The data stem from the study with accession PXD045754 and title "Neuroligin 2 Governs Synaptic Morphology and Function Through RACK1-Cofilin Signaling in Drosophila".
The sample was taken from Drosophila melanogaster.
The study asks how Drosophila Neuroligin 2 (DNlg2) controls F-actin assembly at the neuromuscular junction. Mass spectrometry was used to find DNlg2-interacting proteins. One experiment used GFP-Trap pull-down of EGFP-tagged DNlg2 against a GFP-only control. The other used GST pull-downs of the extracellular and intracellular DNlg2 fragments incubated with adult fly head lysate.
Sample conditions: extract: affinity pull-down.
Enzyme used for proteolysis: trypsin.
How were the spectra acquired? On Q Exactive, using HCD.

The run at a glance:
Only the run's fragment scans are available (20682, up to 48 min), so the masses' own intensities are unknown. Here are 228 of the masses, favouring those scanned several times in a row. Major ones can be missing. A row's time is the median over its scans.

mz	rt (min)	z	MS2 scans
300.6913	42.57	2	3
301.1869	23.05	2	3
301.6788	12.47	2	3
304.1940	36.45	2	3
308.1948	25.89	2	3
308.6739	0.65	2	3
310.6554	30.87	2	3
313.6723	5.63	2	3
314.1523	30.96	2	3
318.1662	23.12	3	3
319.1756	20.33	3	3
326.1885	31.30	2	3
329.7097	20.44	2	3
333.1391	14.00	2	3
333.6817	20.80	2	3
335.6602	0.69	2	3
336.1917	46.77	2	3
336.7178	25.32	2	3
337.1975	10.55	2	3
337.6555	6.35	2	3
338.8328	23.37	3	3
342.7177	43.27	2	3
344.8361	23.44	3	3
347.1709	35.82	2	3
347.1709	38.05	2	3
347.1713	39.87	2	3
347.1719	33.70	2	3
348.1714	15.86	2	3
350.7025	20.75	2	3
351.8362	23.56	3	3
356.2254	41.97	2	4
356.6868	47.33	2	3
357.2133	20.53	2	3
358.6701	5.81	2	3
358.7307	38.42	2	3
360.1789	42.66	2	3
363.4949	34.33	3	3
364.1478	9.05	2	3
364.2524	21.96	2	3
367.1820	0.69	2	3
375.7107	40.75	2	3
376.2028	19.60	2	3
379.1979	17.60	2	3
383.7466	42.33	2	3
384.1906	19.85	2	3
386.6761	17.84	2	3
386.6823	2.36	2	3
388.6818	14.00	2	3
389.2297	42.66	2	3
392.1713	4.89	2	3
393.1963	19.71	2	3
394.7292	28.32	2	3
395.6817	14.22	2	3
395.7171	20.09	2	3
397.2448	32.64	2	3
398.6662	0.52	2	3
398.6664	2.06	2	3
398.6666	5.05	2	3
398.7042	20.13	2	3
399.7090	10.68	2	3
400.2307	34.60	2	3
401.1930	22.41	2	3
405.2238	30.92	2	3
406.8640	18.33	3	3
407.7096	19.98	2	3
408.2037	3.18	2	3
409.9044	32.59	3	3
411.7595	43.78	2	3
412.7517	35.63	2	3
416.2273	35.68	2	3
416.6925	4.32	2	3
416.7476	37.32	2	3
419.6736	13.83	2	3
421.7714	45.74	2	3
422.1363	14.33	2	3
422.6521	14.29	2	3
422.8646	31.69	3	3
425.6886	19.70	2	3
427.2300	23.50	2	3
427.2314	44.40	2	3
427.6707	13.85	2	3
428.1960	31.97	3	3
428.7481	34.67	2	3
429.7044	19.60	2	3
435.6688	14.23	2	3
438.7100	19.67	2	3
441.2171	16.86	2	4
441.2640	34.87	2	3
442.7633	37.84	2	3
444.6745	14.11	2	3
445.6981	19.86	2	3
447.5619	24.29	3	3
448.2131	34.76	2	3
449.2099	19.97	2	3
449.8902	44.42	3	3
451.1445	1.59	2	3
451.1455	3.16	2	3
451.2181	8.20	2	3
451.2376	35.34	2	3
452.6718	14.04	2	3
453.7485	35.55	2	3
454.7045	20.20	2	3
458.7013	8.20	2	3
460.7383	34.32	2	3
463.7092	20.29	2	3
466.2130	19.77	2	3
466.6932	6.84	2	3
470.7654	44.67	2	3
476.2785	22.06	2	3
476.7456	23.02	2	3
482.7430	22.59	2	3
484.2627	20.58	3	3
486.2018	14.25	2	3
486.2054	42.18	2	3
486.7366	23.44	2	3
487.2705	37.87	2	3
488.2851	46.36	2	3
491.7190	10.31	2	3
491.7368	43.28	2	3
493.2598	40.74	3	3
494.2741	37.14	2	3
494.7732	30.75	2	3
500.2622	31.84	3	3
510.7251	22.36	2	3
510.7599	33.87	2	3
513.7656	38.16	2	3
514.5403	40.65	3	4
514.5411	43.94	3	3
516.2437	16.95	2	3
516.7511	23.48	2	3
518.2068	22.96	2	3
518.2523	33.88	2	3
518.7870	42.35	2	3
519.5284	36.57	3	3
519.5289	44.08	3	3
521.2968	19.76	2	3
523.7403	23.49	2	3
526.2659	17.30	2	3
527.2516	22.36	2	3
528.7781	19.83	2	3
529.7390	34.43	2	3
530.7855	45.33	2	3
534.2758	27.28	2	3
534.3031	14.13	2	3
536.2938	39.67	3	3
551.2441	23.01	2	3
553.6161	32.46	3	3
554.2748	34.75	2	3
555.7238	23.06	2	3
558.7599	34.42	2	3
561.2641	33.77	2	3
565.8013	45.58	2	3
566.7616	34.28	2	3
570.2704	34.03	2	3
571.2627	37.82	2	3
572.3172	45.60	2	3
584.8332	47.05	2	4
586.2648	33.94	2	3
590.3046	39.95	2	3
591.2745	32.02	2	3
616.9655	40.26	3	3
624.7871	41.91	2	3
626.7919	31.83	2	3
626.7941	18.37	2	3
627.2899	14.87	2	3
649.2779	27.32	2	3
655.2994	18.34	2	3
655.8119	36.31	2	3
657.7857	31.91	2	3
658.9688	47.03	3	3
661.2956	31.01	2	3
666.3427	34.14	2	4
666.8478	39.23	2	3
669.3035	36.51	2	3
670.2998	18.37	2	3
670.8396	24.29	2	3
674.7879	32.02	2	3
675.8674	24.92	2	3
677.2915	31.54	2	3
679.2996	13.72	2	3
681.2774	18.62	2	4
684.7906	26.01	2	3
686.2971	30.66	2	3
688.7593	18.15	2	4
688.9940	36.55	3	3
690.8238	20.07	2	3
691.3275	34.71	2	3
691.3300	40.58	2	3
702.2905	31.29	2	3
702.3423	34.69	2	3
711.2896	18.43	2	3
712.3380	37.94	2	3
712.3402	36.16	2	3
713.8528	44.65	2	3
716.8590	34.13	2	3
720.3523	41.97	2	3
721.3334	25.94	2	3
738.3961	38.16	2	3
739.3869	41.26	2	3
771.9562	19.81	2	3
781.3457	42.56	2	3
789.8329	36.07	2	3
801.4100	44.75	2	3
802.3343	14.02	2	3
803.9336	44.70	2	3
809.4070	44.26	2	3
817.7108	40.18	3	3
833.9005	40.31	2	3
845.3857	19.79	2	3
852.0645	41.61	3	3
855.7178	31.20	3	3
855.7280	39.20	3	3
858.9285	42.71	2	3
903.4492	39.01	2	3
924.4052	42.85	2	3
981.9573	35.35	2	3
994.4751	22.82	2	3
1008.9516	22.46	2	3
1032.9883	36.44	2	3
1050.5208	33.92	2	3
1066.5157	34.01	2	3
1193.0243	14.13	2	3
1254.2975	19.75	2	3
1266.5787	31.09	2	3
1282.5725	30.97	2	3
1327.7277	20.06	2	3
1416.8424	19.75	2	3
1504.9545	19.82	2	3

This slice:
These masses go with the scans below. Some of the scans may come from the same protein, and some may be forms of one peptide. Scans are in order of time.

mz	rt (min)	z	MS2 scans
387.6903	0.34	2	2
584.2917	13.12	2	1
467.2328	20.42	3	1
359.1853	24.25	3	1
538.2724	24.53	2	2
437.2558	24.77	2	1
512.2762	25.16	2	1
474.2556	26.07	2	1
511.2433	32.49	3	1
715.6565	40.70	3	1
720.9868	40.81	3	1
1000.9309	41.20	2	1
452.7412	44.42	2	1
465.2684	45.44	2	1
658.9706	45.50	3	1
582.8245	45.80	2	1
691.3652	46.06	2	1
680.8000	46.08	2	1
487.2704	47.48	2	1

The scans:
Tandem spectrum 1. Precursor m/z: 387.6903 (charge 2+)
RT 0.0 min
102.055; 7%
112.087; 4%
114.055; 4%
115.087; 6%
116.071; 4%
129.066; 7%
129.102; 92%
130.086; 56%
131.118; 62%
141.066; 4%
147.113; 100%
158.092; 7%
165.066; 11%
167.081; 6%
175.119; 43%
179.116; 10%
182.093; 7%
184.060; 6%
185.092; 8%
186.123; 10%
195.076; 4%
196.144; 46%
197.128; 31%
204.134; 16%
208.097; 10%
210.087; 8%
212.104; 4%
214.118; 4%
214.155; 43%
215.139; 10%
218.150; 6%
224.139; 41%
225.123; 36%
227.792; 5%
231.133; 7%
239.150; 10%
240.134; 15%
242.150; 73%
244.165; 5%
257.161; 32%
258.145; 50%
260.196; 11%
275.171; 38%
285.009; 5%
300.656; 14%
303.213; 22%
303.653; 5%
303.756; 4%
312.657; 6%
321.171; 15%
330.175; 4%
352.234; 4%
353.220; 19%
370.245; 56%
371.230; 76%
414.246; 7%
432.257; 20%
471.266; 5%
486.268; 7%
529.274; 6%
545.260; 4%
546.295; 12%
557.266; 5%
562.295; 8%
Sequences that fit: unknown

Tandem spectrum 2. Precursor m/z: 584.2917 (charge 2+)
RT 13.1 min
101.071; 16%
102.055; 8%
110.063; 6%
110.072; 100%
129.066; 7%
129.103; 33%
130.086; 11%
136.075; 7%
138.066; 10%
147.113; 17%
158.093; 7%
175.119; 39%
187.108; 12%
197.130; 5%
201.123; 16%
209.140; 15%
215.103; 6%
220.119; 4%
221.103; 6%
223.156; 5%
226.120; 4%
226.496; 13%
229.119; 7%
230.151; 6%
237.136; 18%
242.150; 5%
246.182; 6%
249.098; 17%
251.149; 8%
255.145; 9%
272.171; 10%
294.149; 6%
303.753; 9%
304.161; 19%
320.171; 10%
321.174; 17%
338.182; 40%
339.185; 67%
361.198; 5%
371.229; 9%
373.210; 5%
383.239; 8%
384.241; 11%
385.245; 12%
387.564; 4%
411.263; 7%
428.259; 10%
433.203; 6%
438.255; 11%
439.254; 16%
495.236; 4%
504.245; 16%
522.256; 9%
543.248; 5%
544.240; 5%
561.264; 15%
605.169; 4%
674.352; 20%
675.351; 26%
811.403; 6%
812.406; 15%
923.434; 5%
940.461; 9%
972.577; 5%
Sequences that fit:
  VEQHLQEER | confident
Matched peaks:
110.072	imm. H
175.119	y1
674.352	y5
304.161	y2
201.123	a2
101.071	imm. Q
561.264	y4
102.055	imm. E
158.093	y1-NH3
229.119	b2
433.203	y3
811.403	y6
544.240	y4-NH3
543.248	y4-H2O

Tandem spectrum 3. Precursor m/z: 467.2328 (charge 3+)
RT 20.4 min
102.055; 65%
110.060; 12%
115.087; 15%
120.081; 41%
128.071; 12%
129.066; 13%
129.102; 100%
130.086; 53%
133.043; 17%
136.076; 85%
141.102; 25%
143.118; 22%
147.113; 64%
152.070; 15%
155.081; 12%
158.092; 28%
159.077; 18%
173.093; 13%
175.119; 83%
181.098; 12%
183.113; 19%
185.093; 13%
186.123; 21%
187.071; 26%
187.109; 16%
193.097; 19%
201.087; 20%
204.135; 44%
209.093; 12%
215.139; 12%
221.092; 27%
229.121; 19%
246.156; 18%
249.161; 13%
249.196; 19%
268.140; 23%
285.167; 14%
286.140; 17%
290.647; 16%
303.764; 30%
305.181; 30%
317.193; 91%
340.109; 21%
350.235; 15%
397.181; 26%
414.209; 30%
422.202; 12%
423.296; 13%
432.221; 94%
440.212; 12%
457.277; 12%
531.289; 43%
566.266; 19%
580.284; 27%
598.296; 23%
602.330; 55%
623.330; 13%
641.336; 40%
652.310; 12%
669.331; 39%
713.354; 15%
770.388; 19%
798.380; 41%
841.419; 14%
Sequences that fit:
  QREPSAEAVDAAR | fairly confident
Matched peaks:
432.221	y4
317.193	y3
175.119	y1
102.055	imm. E
602.330	y6
531.289	y5
798.380	b7
641.336	a6
669.331	b6
414.209	b3
158.092	y1-NH3
580.284	b5-H2O
397.181	b3-NH3
598.296	b5
268.140	b2-NH3
246.156	y2
286.140	int AVD
290.647	b5-H2O++
713.354	y7-H2O
285.167	b2
652.310	b6-NH3

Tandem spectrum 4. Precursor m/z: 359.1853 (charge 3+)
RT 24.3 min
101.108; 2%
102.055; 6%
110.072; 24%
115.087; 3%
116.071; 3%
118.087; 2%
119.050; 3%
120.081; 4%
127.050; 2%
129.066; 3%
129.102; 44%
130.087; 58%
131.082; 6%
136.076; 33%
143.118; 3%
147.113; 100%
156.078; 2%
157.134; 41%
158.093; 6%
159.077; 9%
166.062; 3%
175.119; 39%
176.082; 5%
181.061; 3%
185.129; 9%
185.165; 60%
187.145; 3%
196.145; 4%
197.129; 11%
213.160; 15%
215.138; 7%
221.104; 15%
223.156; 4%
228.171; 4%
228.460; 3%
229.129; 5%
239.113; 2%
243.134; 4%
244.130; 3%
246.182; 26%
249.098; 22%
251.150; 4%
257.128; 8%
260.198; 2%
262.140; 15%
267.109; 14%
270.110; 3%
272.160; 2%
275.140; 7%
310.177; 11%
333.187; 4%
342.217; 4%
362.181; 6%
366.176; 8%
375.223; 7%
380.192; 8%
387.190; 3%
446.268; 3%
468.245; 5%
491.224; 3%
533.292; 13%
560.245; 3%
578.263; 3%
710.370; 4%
Sequences that fit:
  VEHLESAYK | fairly confident
Matched peaks:
147.113	y1
130.087	y1-NH3
129.102	y1-H2O
136.076	imm. Y
110.072	imm. H
310.177	y2
380.192	int EHL
366.176	b3
362.181	int EHL-H2O
102.055	imm. E
468.245	y4
710.370	y6
101.108	imm. K

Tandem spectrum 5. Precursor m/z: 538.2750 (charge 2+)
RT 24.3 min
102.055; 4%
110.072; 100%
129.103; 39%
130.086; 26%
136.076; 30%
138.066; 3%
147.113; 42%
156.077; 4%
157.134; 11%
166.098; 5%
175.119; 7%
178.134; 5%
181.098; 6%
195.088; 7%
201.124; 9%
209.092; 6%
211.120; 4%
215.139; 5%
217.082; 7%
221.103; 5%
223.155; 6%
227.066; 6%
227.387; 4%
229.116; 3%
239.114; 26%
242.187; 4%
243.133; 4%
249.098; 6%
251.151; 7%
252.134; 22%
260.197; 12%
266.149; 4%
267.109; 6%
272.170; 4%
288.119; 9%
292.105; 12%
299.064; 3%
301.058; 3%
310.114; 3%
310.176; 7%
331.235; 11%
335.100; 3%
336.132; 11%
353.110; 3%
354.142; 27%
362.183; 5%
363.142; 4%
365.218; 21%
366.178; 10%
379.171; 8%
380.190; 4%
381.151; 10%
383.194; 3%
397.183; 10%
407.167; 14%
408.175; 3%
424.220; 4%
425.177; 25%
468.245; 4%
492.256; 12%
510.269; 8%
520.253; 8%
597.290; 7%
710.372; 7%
Same neutral mass as scan 4, at another charge and at about the same time. Shared peaks include that scan's b3, y1, y2, y4 and y6.
Sequences that fit:
  VEHLESAYK | confident
Matched peaks:
110.072	imm. H
147.113	y1
129.103	y1-H2O
136.076	imm. Y
130.086	y1-NH3
366.178	b3
288.119	int ESA
201.124	a2
310.176	y2
597.290	y5
710.372	y6
362.183	int EHL-H2O
102.055	imm. E
380.190	int EHL
468.245	y4
424.220	y7++
229.116	b2

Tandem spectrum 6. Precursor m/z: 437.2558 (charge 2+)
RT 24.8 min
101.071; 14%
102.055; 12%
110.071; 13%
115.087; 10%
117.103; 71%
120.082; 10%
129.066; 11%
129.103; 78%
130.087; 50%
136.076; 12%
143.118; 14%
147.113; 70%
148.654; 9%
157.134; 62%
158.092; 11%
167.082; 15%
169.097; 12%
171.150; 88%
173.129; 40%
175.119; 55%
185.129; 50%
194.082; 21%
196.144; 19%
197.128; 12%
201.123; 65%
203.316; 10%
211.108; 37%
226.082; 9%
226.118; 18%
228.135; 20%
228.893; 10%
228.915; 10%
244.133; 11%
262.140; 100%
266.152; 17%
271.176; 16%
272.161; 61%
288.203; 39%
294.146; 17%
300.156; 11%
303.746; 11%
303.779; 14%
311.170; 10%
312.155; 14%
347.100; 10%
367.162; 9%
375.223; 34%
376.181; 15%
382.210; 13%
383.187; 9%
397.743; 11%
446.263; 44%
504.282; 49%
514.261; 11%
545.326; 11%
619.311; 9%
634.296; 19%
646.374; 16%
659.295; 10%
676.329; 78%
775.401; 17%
Sequences that fit:
  VQTVAIDK | fairly confident
  LNGLTLDK | doubtful
More than one peptide fits the precursor and some of the fragments.
Matched peaks (top candidate):
262.140	y2
129.103	y1-H2O
147.113	y1
272.161	int TVA
130.087	y1-NH3
446.263	y4
211.108	b2-NH3
375.223	y3
228.135	b2
646.374	y6
101.071	imm. Q
312.155	b3-NH3
244.133	y2-H2O
545.326	y5
300.156	int AID
311.170	b3-H2O

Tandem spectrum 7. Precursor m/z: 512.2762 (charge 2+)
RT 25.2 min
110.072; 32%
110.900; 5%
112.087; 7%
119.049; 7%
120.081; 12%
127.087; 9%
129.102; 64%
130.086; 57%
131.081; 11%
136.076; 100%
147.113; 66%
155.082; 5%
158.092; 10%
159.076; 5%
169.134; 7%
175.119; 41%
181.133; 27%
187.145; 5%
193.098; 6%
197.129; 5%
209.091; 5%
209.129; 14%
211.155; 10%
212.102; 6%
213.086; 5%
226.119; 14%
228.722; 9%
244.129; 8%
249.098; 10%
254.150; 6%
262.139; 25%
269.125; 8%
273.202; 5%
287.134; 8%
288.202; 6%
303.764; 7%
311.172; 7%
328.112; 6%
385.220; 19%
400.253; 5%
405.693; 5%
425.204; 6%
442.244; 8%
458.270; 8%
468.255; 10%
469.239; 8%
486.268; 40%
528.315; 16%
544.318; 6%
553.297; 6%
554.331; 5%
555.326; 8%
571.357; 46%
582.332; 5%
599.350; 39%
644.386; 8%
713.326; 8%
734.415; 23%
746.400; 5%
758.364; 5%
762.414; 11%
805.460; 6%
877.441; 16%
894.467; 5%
Sequences that fit:
  RVETIYDK | confident
Matched peaks:
136.076	imm. Y
147.113	y1
129.102	y1-H2O
130.086	y1-NH3
571.357	a5
486.268	b4
599.350	b5
262.139	y2
734.415	a6
385.220	b3
877.441	b7
762.414	b6
468.255	b4-H2O
244.129	y2-H2O
469.239	b4-NH3
458.270	a4
112.087	imm. R-NH3
425.204	y3

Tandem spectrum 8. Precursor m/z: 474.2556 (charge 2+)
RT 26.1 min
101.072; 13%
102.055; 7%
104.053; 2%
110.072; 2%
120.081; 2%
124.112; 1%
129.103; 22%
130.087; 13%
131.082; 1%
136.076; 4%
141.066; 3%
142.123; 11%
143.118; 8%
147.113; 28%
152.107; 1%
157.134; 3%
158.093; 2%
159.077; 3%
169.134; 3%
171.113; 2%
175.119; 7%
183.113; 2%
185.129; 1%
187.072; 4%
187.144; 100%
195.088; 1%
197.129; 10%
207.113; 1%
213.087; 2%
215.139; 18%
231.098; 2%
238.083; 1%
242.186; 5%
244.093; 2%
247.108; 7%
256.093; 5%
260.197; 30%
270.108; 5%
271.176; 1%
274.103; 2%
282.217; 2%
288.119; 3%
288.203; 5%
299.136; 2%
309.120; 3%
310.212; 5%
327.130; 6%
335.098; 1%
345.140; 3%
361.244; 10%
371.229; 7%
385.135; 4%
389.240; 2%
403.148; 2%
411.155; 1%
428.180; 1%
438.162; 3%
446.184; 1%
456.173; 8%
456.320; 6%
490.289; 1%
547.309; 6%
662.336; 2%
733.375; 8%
Sequences that fit:
  TIADGTEIK | confident
Matched peaks:
187.144	a2
260.197	y2
147.113	y1
129.103	y1-H2O
215.139	b2
130.087	y1-NH3
197.129	b2-H2O
733.375	y7
371.229	y3-H2O
102.055	imm. E
547.309	y5
270.108	int GTE-H2O
242.186	y2-H2O
256.093	int DGT-H2O
187.072	int AD
141.066	int GT-H2O
288.119	int GTE
345.140	int ADGT
157.134	int IA-CO
159.077	int GT
662.336	y6
403.148	int DGTE
274.103	int DGT
244.093	int ADG
231.098	int TE
213.087	int TE-H2O
389.240	y3
131.082	int GT-CO
185.129	int IA
490.289	y4

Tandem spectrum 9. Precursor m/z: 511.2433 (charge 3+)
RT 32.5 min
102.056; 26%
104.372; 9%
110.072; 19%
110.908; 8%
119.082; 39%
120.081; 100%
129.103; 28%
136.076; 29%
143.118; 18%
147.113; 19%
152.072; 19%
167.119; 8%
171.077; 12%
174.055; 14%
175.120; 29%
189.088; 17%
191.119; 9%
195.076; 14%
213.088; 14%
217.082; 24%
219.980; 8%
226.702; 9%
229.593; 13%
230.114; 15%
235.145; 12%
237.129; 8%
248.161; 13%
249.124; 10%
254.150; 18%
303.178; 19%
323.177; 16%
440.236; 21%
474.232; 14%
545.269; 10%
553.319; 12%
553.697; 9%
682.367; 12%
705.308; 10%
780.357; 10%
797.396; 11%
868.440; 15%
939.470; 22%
Sequences that fit:
  TQSEFAADELHQR | confident
Matched peaks:
120.081	imm. F
175.120	y1
102.056	imm. E
217.082	int SE
939.470	y8
440.236	y3
303.178	y2
110.072	imm. H
189.088	int SE-CO
230.114	b2
868.440	y7
213.088	b2-NH3
553.319	y4
682.367	y5
797.396	y6
780.357	y6-NH3

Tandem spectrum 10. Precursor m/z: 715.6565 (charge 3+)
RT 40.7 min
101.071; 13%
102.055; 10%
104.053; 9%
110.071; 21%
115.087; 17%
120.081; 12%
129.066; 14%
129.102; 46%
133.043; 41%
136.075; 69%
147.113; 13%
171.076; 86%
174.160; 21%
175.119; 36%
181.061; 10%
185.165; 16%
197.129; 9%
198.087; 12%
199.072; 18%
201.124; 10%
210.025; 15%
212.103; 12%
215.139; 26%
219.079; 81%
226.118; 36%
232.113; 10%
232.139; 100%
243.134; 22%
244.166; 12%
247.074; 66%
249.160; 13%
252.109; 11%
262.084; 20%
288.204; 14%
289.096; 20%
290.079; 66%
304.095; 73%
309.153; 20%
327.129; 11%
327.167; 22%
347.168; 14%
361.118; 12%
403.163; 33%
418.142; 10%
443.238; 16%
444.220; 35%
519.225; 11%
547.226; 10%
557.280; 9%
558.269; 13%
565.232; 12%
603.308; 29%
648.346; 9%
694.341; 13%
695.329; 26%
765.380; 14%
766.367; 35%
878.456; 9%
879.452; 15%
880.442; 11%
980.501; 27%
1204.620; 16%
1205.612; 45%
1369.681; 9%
Sequences that fit:
  DMGAC(cam)EIYPQTIAHNPN(deam)GR | fairly confident
Matched peaks:
232.139	y2
219.079	a2
304.095	b3
136.075	imm. Y
247.074	b2
1205.612	y11
133.043	imm. C(cam)
226.118	int PQ
175.119	y1
444.220	y4
766.367	y7
403.163	int C(cam)EI
603.308	y11++
980.501	y9
695.329	y6
215.139	int TI
327.167	int PQT
243.134	int EI
110.071	imm. H
289.096	int GAC(cam)
879.452	y8
347.168	y3
129.066	int GA
558.269	y5
101.071	imm. Q
212.103	int NP
361.118	int AC(cam)E
252.109	int HN
327.129	int NPN(deam)
418.142	int GAC(cam)E
102.055	imm. E
104.053	imm. M
648.346	int PQTIAH
197.129	int TI-H2O

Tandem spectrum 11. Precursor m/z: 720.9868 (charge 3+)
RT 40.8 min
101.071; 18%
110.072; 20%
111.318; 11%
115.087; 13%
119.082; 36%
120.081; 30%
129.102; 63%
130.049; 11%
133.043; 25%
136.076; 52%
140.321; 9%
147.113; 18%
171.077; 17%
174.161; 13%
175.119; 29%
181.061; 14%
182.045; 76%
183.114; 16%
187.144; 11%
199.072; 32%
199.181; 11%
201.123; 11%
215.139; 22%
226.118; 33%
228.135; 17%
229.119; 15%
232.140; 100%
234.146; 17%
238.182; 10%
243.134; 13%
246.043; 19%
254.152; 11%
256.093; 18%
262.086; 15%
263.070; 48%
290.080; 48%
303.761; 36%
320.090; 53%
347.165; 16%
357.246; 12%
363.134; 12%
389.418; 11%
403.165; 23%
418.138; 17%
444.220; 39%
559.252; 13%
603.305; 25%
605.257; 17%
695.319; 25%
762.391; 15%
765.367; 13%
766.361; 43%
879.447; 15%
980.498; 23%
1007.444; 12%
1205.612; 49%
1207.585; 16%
Relative to scan 10, this peptide measures about 15.99 Da heavier. Shared peaks include scan 10's y3, y4, y6, y7, y8, y9, y11 and y11++. Moved by the same mass: that scan's b2 to 263.070, b3 to 320.090.
Sequences that fit:
  DM(ox)GAC(cam)EIYPQTIAHNPN(deam)GR | confident
Matched peaks:
232.140	y2
320.090	b3
136.076	imm. Y
1205.612	y11
263.070	b2
766.361	y7
444.220	y4
199.072	b2-CH4SO
175.119	y1
603.305	y11++
695.319	y6
133.043	imm. C(cam)
980.498	y9
403.165	int C(cam)EI
110.072	imm. H
101.071	imm. Q
256.093	b3-CH4SO
418.138	int GAC(cam)E
347.165	y3
879.447	y8

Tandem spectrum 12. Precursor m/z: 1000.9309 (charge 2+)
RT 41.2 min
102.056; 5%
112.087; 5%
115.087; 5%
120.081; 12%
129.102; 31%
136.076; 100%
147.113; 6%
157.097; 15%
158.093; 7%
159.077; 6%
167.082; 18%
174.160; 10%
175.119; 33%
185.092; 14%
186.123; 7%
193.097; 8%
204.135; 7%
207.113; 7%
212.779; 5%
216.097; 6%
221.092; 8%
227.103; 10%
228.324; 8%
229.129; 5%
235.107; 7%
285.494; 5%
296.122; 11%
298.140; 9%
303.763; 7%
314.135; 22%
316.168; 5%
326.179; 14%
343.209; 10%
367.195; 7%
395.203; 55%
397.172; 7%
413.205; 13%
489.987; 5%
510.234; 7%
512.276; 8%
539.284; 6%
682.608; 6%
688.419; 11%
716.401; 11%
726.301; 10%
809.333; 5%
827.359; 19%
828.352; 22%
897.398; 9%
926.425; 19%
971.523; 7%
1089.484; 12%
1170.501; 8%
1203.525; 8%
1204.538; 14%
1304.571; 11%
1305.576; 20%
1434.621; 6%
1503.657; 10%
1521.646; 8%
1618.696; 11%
Sequences that fit:
  YGYPSETNYVTSEDGYR | confident
Matched peaks:
136.076	imm. Y
395.203	y3
175.119	y1
314.135	int PSE
827.359	y7
926.425	y8
1089.484	y9
296.122	int PSE-H2O
1304.571	y11
726.301	y6
221.092	b2
193.097	a2
1203.525	y10
158.093	y1-NH3
510.234	y4
112.087	imm. R-NH3
809.333	y7-H2O
102.056	imm. E

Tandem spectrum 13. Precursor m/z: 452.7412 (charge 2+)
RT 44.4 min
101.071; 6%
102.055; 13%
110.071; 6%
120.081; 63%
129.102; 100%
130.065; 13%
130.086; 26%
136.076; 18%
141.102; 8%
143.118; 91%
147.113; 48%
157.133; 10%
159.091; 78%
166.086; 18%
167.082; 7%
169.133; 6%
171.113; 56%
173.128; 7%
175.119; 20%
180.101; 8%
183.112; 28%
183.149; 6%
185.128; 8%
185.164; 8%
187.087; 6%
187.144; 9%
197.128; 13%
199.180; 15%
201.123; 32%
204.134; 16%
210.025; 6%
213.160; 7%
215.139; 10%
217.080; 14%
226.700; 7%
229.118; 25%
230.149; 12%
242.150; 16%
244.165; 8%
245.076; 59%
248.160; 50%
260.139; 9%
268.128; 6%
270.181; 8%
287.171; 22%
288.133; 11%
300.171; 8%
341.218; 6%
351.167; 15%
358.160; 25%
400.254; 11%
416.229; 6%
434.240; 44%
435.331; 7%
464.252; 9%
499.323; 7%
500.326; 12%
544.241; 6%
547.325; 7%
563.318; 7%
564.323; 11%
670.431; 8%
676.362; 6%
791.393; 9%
Sequences that fit:
  LDEIWTK | confident
Matched peaks:
129.102	y1-H2O
159.091	imm. W
248.160	y2
147.113	y1
434.240	y3
201.123	a2
130.086	y1-NH3
358.160	b3
229.118	b2
102.055	imm. E
230.149	y2-H2O
791.393	y6
547.325	y4
416.229	y3-H2O
676.362	y5
544.241	int DEIW

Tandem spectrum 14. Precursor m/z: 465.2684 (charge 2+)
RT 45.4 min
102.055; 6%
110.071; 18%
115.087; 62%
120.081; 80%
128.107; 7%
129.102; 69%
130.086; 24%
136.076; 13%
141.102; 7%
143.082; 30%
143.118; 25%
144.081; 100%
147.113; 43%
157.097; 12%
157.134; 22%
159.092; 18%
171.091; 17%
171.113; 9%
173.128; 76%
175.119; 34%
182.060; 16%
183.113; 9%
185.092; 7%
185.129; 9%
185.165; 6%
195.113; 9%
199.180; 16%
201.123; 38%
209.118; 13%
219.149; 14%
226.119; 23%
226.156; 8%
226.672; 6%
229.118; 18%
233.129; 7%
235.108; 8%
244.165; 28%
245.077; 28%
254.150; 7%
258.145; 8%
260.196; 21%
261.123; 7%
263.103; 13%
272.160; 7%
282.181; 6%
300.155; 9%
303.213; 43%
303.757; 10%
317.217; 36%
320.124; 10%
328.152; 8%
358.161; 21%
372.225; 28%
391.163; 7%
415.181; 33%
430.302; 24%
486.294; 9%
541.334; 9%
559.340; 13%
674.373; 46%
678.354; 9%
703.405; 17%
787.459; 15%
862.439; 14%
Sequences that fit:
  AAIDELGLK | confident
Matched peaks:
129.102	y1-H2O
115.087	a2
674.373	y6
147.113	y1
317.217	y3
415.181	int DELG
143.082	b2
430.302	y4
130.086	y1-NH3
260.196	y2
358.161	int IDE
787.459	y7
559.340	y5
541.334	y5-H2O
300.155	int AID
102.055	imm. E

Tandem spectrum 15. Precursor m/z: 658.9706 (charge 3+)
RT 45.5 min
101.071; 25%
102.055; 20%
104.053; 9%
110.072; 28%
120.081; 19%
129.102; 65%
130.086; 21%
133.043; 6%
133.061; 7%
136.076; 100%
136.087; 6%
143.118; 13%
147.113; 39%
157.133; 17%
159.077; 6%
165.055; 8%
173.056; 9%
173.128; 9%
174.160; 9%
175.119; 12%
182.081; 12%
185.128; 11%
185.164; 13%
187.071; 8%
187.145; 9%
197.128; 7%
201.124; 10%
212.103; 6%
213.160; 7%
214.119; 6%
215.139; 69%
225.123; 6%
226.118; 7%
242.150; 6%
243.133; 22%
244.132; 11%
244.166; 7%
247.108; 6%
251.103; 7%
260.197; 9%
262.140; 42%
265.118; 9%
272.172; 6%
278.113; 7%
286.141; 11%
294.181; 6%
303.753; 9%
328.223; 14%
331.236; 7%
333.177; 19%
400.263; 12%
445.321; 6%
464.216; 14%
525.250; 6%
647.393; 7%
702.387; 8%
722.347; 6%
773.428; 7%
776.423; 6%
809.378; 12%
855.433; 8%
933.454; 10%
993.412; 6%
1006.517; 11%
Sequences that fit: unassigned

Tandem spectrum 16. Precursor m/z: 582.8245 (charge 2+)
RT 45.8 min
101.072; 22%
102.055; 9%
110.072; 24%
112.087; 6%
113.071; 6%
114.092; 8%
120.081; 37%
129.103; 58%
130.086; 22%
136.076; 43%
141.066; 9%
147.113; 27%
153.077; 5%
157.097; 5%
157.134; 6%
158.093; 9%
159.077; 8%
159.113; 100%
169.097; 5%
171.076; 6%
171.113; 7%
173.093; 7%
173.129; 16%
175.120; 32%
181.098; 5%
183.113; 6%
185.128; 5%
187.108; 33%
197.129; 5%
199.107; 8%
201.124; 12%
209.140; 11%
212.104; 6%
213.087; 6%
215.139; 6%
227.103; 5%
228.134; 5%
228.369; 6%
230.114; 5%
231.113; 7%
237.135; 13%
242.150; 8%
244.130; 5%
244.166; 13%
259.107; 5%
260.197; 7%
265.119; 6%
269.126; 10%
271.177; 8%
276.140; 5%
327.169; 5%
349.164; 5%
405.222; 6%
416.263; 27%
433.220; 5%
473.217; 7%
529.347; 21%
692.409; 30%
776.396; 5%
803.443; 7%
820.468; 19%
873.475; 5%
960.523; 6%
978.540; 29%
Sequences that fit:
  SVGTQYLGAIR | confident
Matched peaks:
159.113	a2
129.103	int VG-CO
136.076	imm. Y
187.108	b2
175.120	y1
692.409	y6
978.540	y9
416.263	y4
101.072	imm. Q
529.347	y5
820.468	y7
158.093	y1-NH3
141.066	int GT-H2O
242.150	int LGA
271.177	y2-NH3
159.077	int GT
171.113	int LG
803.443	y7-NH3
212.104	int TQ-H2O
112.087	imm. R-NH3
157.134	int AI-CO
960.523	y9-H2O
244.130	b3
169.097	b2-H2O
185.128	int AI
157.097	int VG
230.114	int TQ
327.169	b4-H2O

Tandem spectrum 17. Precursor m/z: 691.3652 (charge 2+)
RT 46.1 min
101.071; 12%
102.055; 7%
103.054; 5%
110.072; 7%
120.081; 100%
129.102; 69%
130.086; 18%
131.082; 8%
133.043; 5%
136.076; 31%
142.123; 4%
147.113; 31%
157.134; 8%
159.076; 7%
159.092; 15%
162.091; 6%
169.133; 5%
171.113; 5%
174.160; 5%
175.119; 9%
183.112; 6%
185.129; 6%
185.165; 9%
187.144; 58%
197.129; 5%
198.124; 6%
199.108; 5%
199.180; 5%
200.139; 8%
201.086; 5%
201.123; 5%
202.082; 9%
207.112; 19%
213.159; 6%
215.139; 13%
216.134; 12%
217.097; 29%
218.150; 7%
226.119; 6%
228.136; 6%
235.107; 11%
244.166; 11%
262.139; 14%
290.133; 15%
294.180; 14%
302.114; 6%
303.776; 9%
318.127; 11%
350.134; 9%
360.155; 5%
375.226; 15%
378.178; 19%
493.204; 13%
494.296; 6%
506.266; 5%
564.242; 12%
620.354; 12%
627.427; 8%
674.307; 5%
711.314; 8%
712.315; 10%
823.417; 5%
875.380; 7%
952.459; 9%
Sequences that fit:
  TISKEEAESLFK | confident
Matched peaks:
120.081	imm. F
129.102	y1-H2O
187.144	a2
147.113	y1
130.086	y1-NH3
294.180	y2
215.139	b2
952.459	y8
102.055	imm. E
494.296	y4
823.417	y7
197.129	b2-H2O
Looks chimeric with: FSASNYFADC(cam)AK (2+), giving y2 218.150, b2 235.107, y3 378.178, y4 493.204, y5 564.242, y6 711.314

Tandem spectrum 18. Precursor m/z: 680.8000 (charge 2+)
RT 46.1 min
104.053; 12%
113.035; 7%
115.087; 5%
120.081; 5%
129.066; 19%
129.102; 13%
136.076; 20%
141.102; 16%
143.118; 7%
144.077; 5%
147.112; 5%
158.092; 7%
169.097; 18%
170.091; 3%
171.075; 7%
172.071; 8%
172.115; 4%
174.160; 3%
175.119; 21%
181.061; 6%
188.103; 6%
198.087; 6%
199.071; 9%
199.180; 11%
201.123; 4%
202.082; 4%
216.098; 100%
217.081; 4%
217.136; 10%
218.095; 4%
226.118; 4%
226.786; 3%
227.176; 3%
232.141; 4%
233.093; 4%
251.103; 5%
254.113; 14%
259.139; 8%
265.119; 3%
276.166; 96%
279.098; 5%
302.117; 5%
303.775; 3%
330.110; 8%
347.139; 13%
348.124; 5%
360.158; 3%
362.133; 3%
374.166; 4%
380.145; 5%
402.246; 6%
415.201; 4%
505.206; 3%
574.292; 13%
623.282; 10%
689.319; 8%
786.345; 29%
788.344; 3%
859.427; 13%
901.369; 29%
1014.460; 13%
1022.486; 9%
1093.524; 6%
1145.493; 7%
Sequences that fit:
  TNMIDYTMDTR | confident
Matched peaks:
216.098	b2
276.166	y2
901.369	y7
786.345	y6
175.119	y1
136.076	imm. Y
347.139	b3
1014.460	y8
104.053	imm. M
623.282	y5
199.071	b2-NH3
259.139	y2-NH3
330.110	b3-NH3
158.092	y1-NH3
1145.493	y9
188.103	a2
198.087	b2-H2O
251.103	int DY-CO
380.145	int DYT
279.098	int DY
348.124	int TMD
374.166	y3-NH3
217.081	int DT
360.158	int MID
362.133	int DYT-H2O
505.206	y4-NH3
265.119	int YT

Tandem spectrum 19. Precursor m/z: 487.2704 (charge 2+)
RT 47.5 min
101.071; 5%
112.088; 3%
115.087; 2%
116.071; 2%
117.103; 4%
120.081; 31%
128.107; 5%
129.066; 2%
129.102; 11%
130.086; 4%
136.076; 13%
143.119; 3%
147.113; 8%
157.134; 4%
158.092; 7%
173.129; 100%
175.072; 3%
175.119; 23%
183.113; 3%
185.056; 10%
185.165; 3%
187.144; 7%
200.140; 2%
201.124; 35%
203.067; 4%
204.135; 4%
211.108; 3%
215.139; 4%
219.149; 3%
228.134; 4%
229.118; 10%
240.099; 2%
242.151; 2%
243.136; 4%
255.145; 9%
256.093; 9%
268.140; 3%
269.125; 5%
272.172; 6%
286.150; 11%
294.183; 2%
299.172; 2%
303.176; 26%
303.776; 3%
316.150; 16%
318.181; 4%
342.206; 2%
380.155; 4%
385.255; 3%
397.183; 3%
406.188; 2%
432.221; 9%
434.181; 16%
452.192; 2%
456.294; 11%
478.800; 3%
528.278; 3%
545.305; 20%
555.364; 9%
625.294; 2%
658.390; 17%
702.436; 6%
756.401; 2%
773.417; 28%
Sequences that fit:
  SLDILEQR | confident
Matched peaks:
173.129	a2
201.124	b2
773.417	y6
303.176	y2
175.119	y1
545.305	y4
658.390	y5
316.150	b3
286.150	y2-NH3
229.118	int LD
432.221	y3
158.092	y1-NH3
101.071	imm. Q
215.139	int LE-CO
243.136	int LE
183.113	b2-H2O
112.088	imm. R-NH3
528.278	y4-NH3
342.206	int LDI

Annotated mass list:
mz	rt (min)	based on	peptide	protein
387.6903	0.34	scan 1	unlabelled	-
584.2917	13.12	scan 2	VEQHLQEER	beta'COP
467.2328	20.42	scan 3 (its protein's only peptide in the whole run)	QREPSAEAVDAAR	NLaz (rests on one peptide)
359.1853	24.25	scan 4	VEHLESAYK	eIF3e
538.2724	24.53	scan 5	VEHLESAYK	eIF3e
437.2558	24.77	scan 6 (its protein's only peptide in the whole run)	VQTVAIDK	Paf-AHalpha (rests on one peptide)
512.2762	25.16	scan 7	RVETIYDK	Lsd-1
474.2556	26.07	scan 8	TIADGTEIK	beta'COP
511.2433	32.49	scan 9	TQSEFAADELHQR	Gyg
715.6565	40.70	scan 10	DMGAC(cam)EIYPQTIAHNPN(deam)GR	beta'COP
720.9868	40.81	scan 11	DM(ox)GAC(cam)EIYPQTIAHNPN(deam)GR	beta'COP
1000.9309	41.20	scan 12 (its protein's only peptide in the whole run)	YGYPSETNYVTSEDGYR	AB hydrolase-1 domain-containing protein (E2QCS7) (rests on one peptide)
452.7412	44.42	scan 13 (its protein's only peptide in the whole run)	LDEIWTK	glob1 (rests on one peptide)
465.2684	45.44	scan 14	AAIDELGLK	N-acyl-aliphatic-L-amino acid amidohydrolase (Q9VCQ9)
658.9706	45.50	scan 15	unlabelled	-
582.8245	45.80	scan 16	SVGTQYLGAIR	N-acyl-aliphatic-L-amino acid amidohydrolase (Q9VCQ9)
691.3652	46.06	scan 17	TISKEEAESLFK	Lsd-1
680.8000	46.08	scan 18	TNMIDYTMDTR	eIF3e
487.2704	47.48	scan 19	SLDILEQR	Lsd-1

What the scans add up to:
- Scans 2, 8, 10 and 11: 3 peptides of Coatomer subunit beta' (beta'COP, O62621). These scans cover residues 330-338, 349-367 and 809-817 of its 914 residues.
- Scans 4, 5 and 18: 2 peptides of Eukaryotic translation initiation factor 3 subunit E (eIF3e, O77410). These scans cover residues 48-58 and 123-131 of its 435 residues.
- Scans 7, 17 and 19: 3 peptides of Lipid storage droplets surface-binding protein 1 (Lsd-1, Q9VCI3). These scans cover residues 30-37, 84-91 and 354-365 of its 431 residues.
- Scans 14 and 16: 2 peptides of N-acyl-aliphatic-L-amino acid amidohydrolase (Dmel\CG6733, Q9VCQ9). These scans cover residues 116-126 and 329-337 of its 401 residues.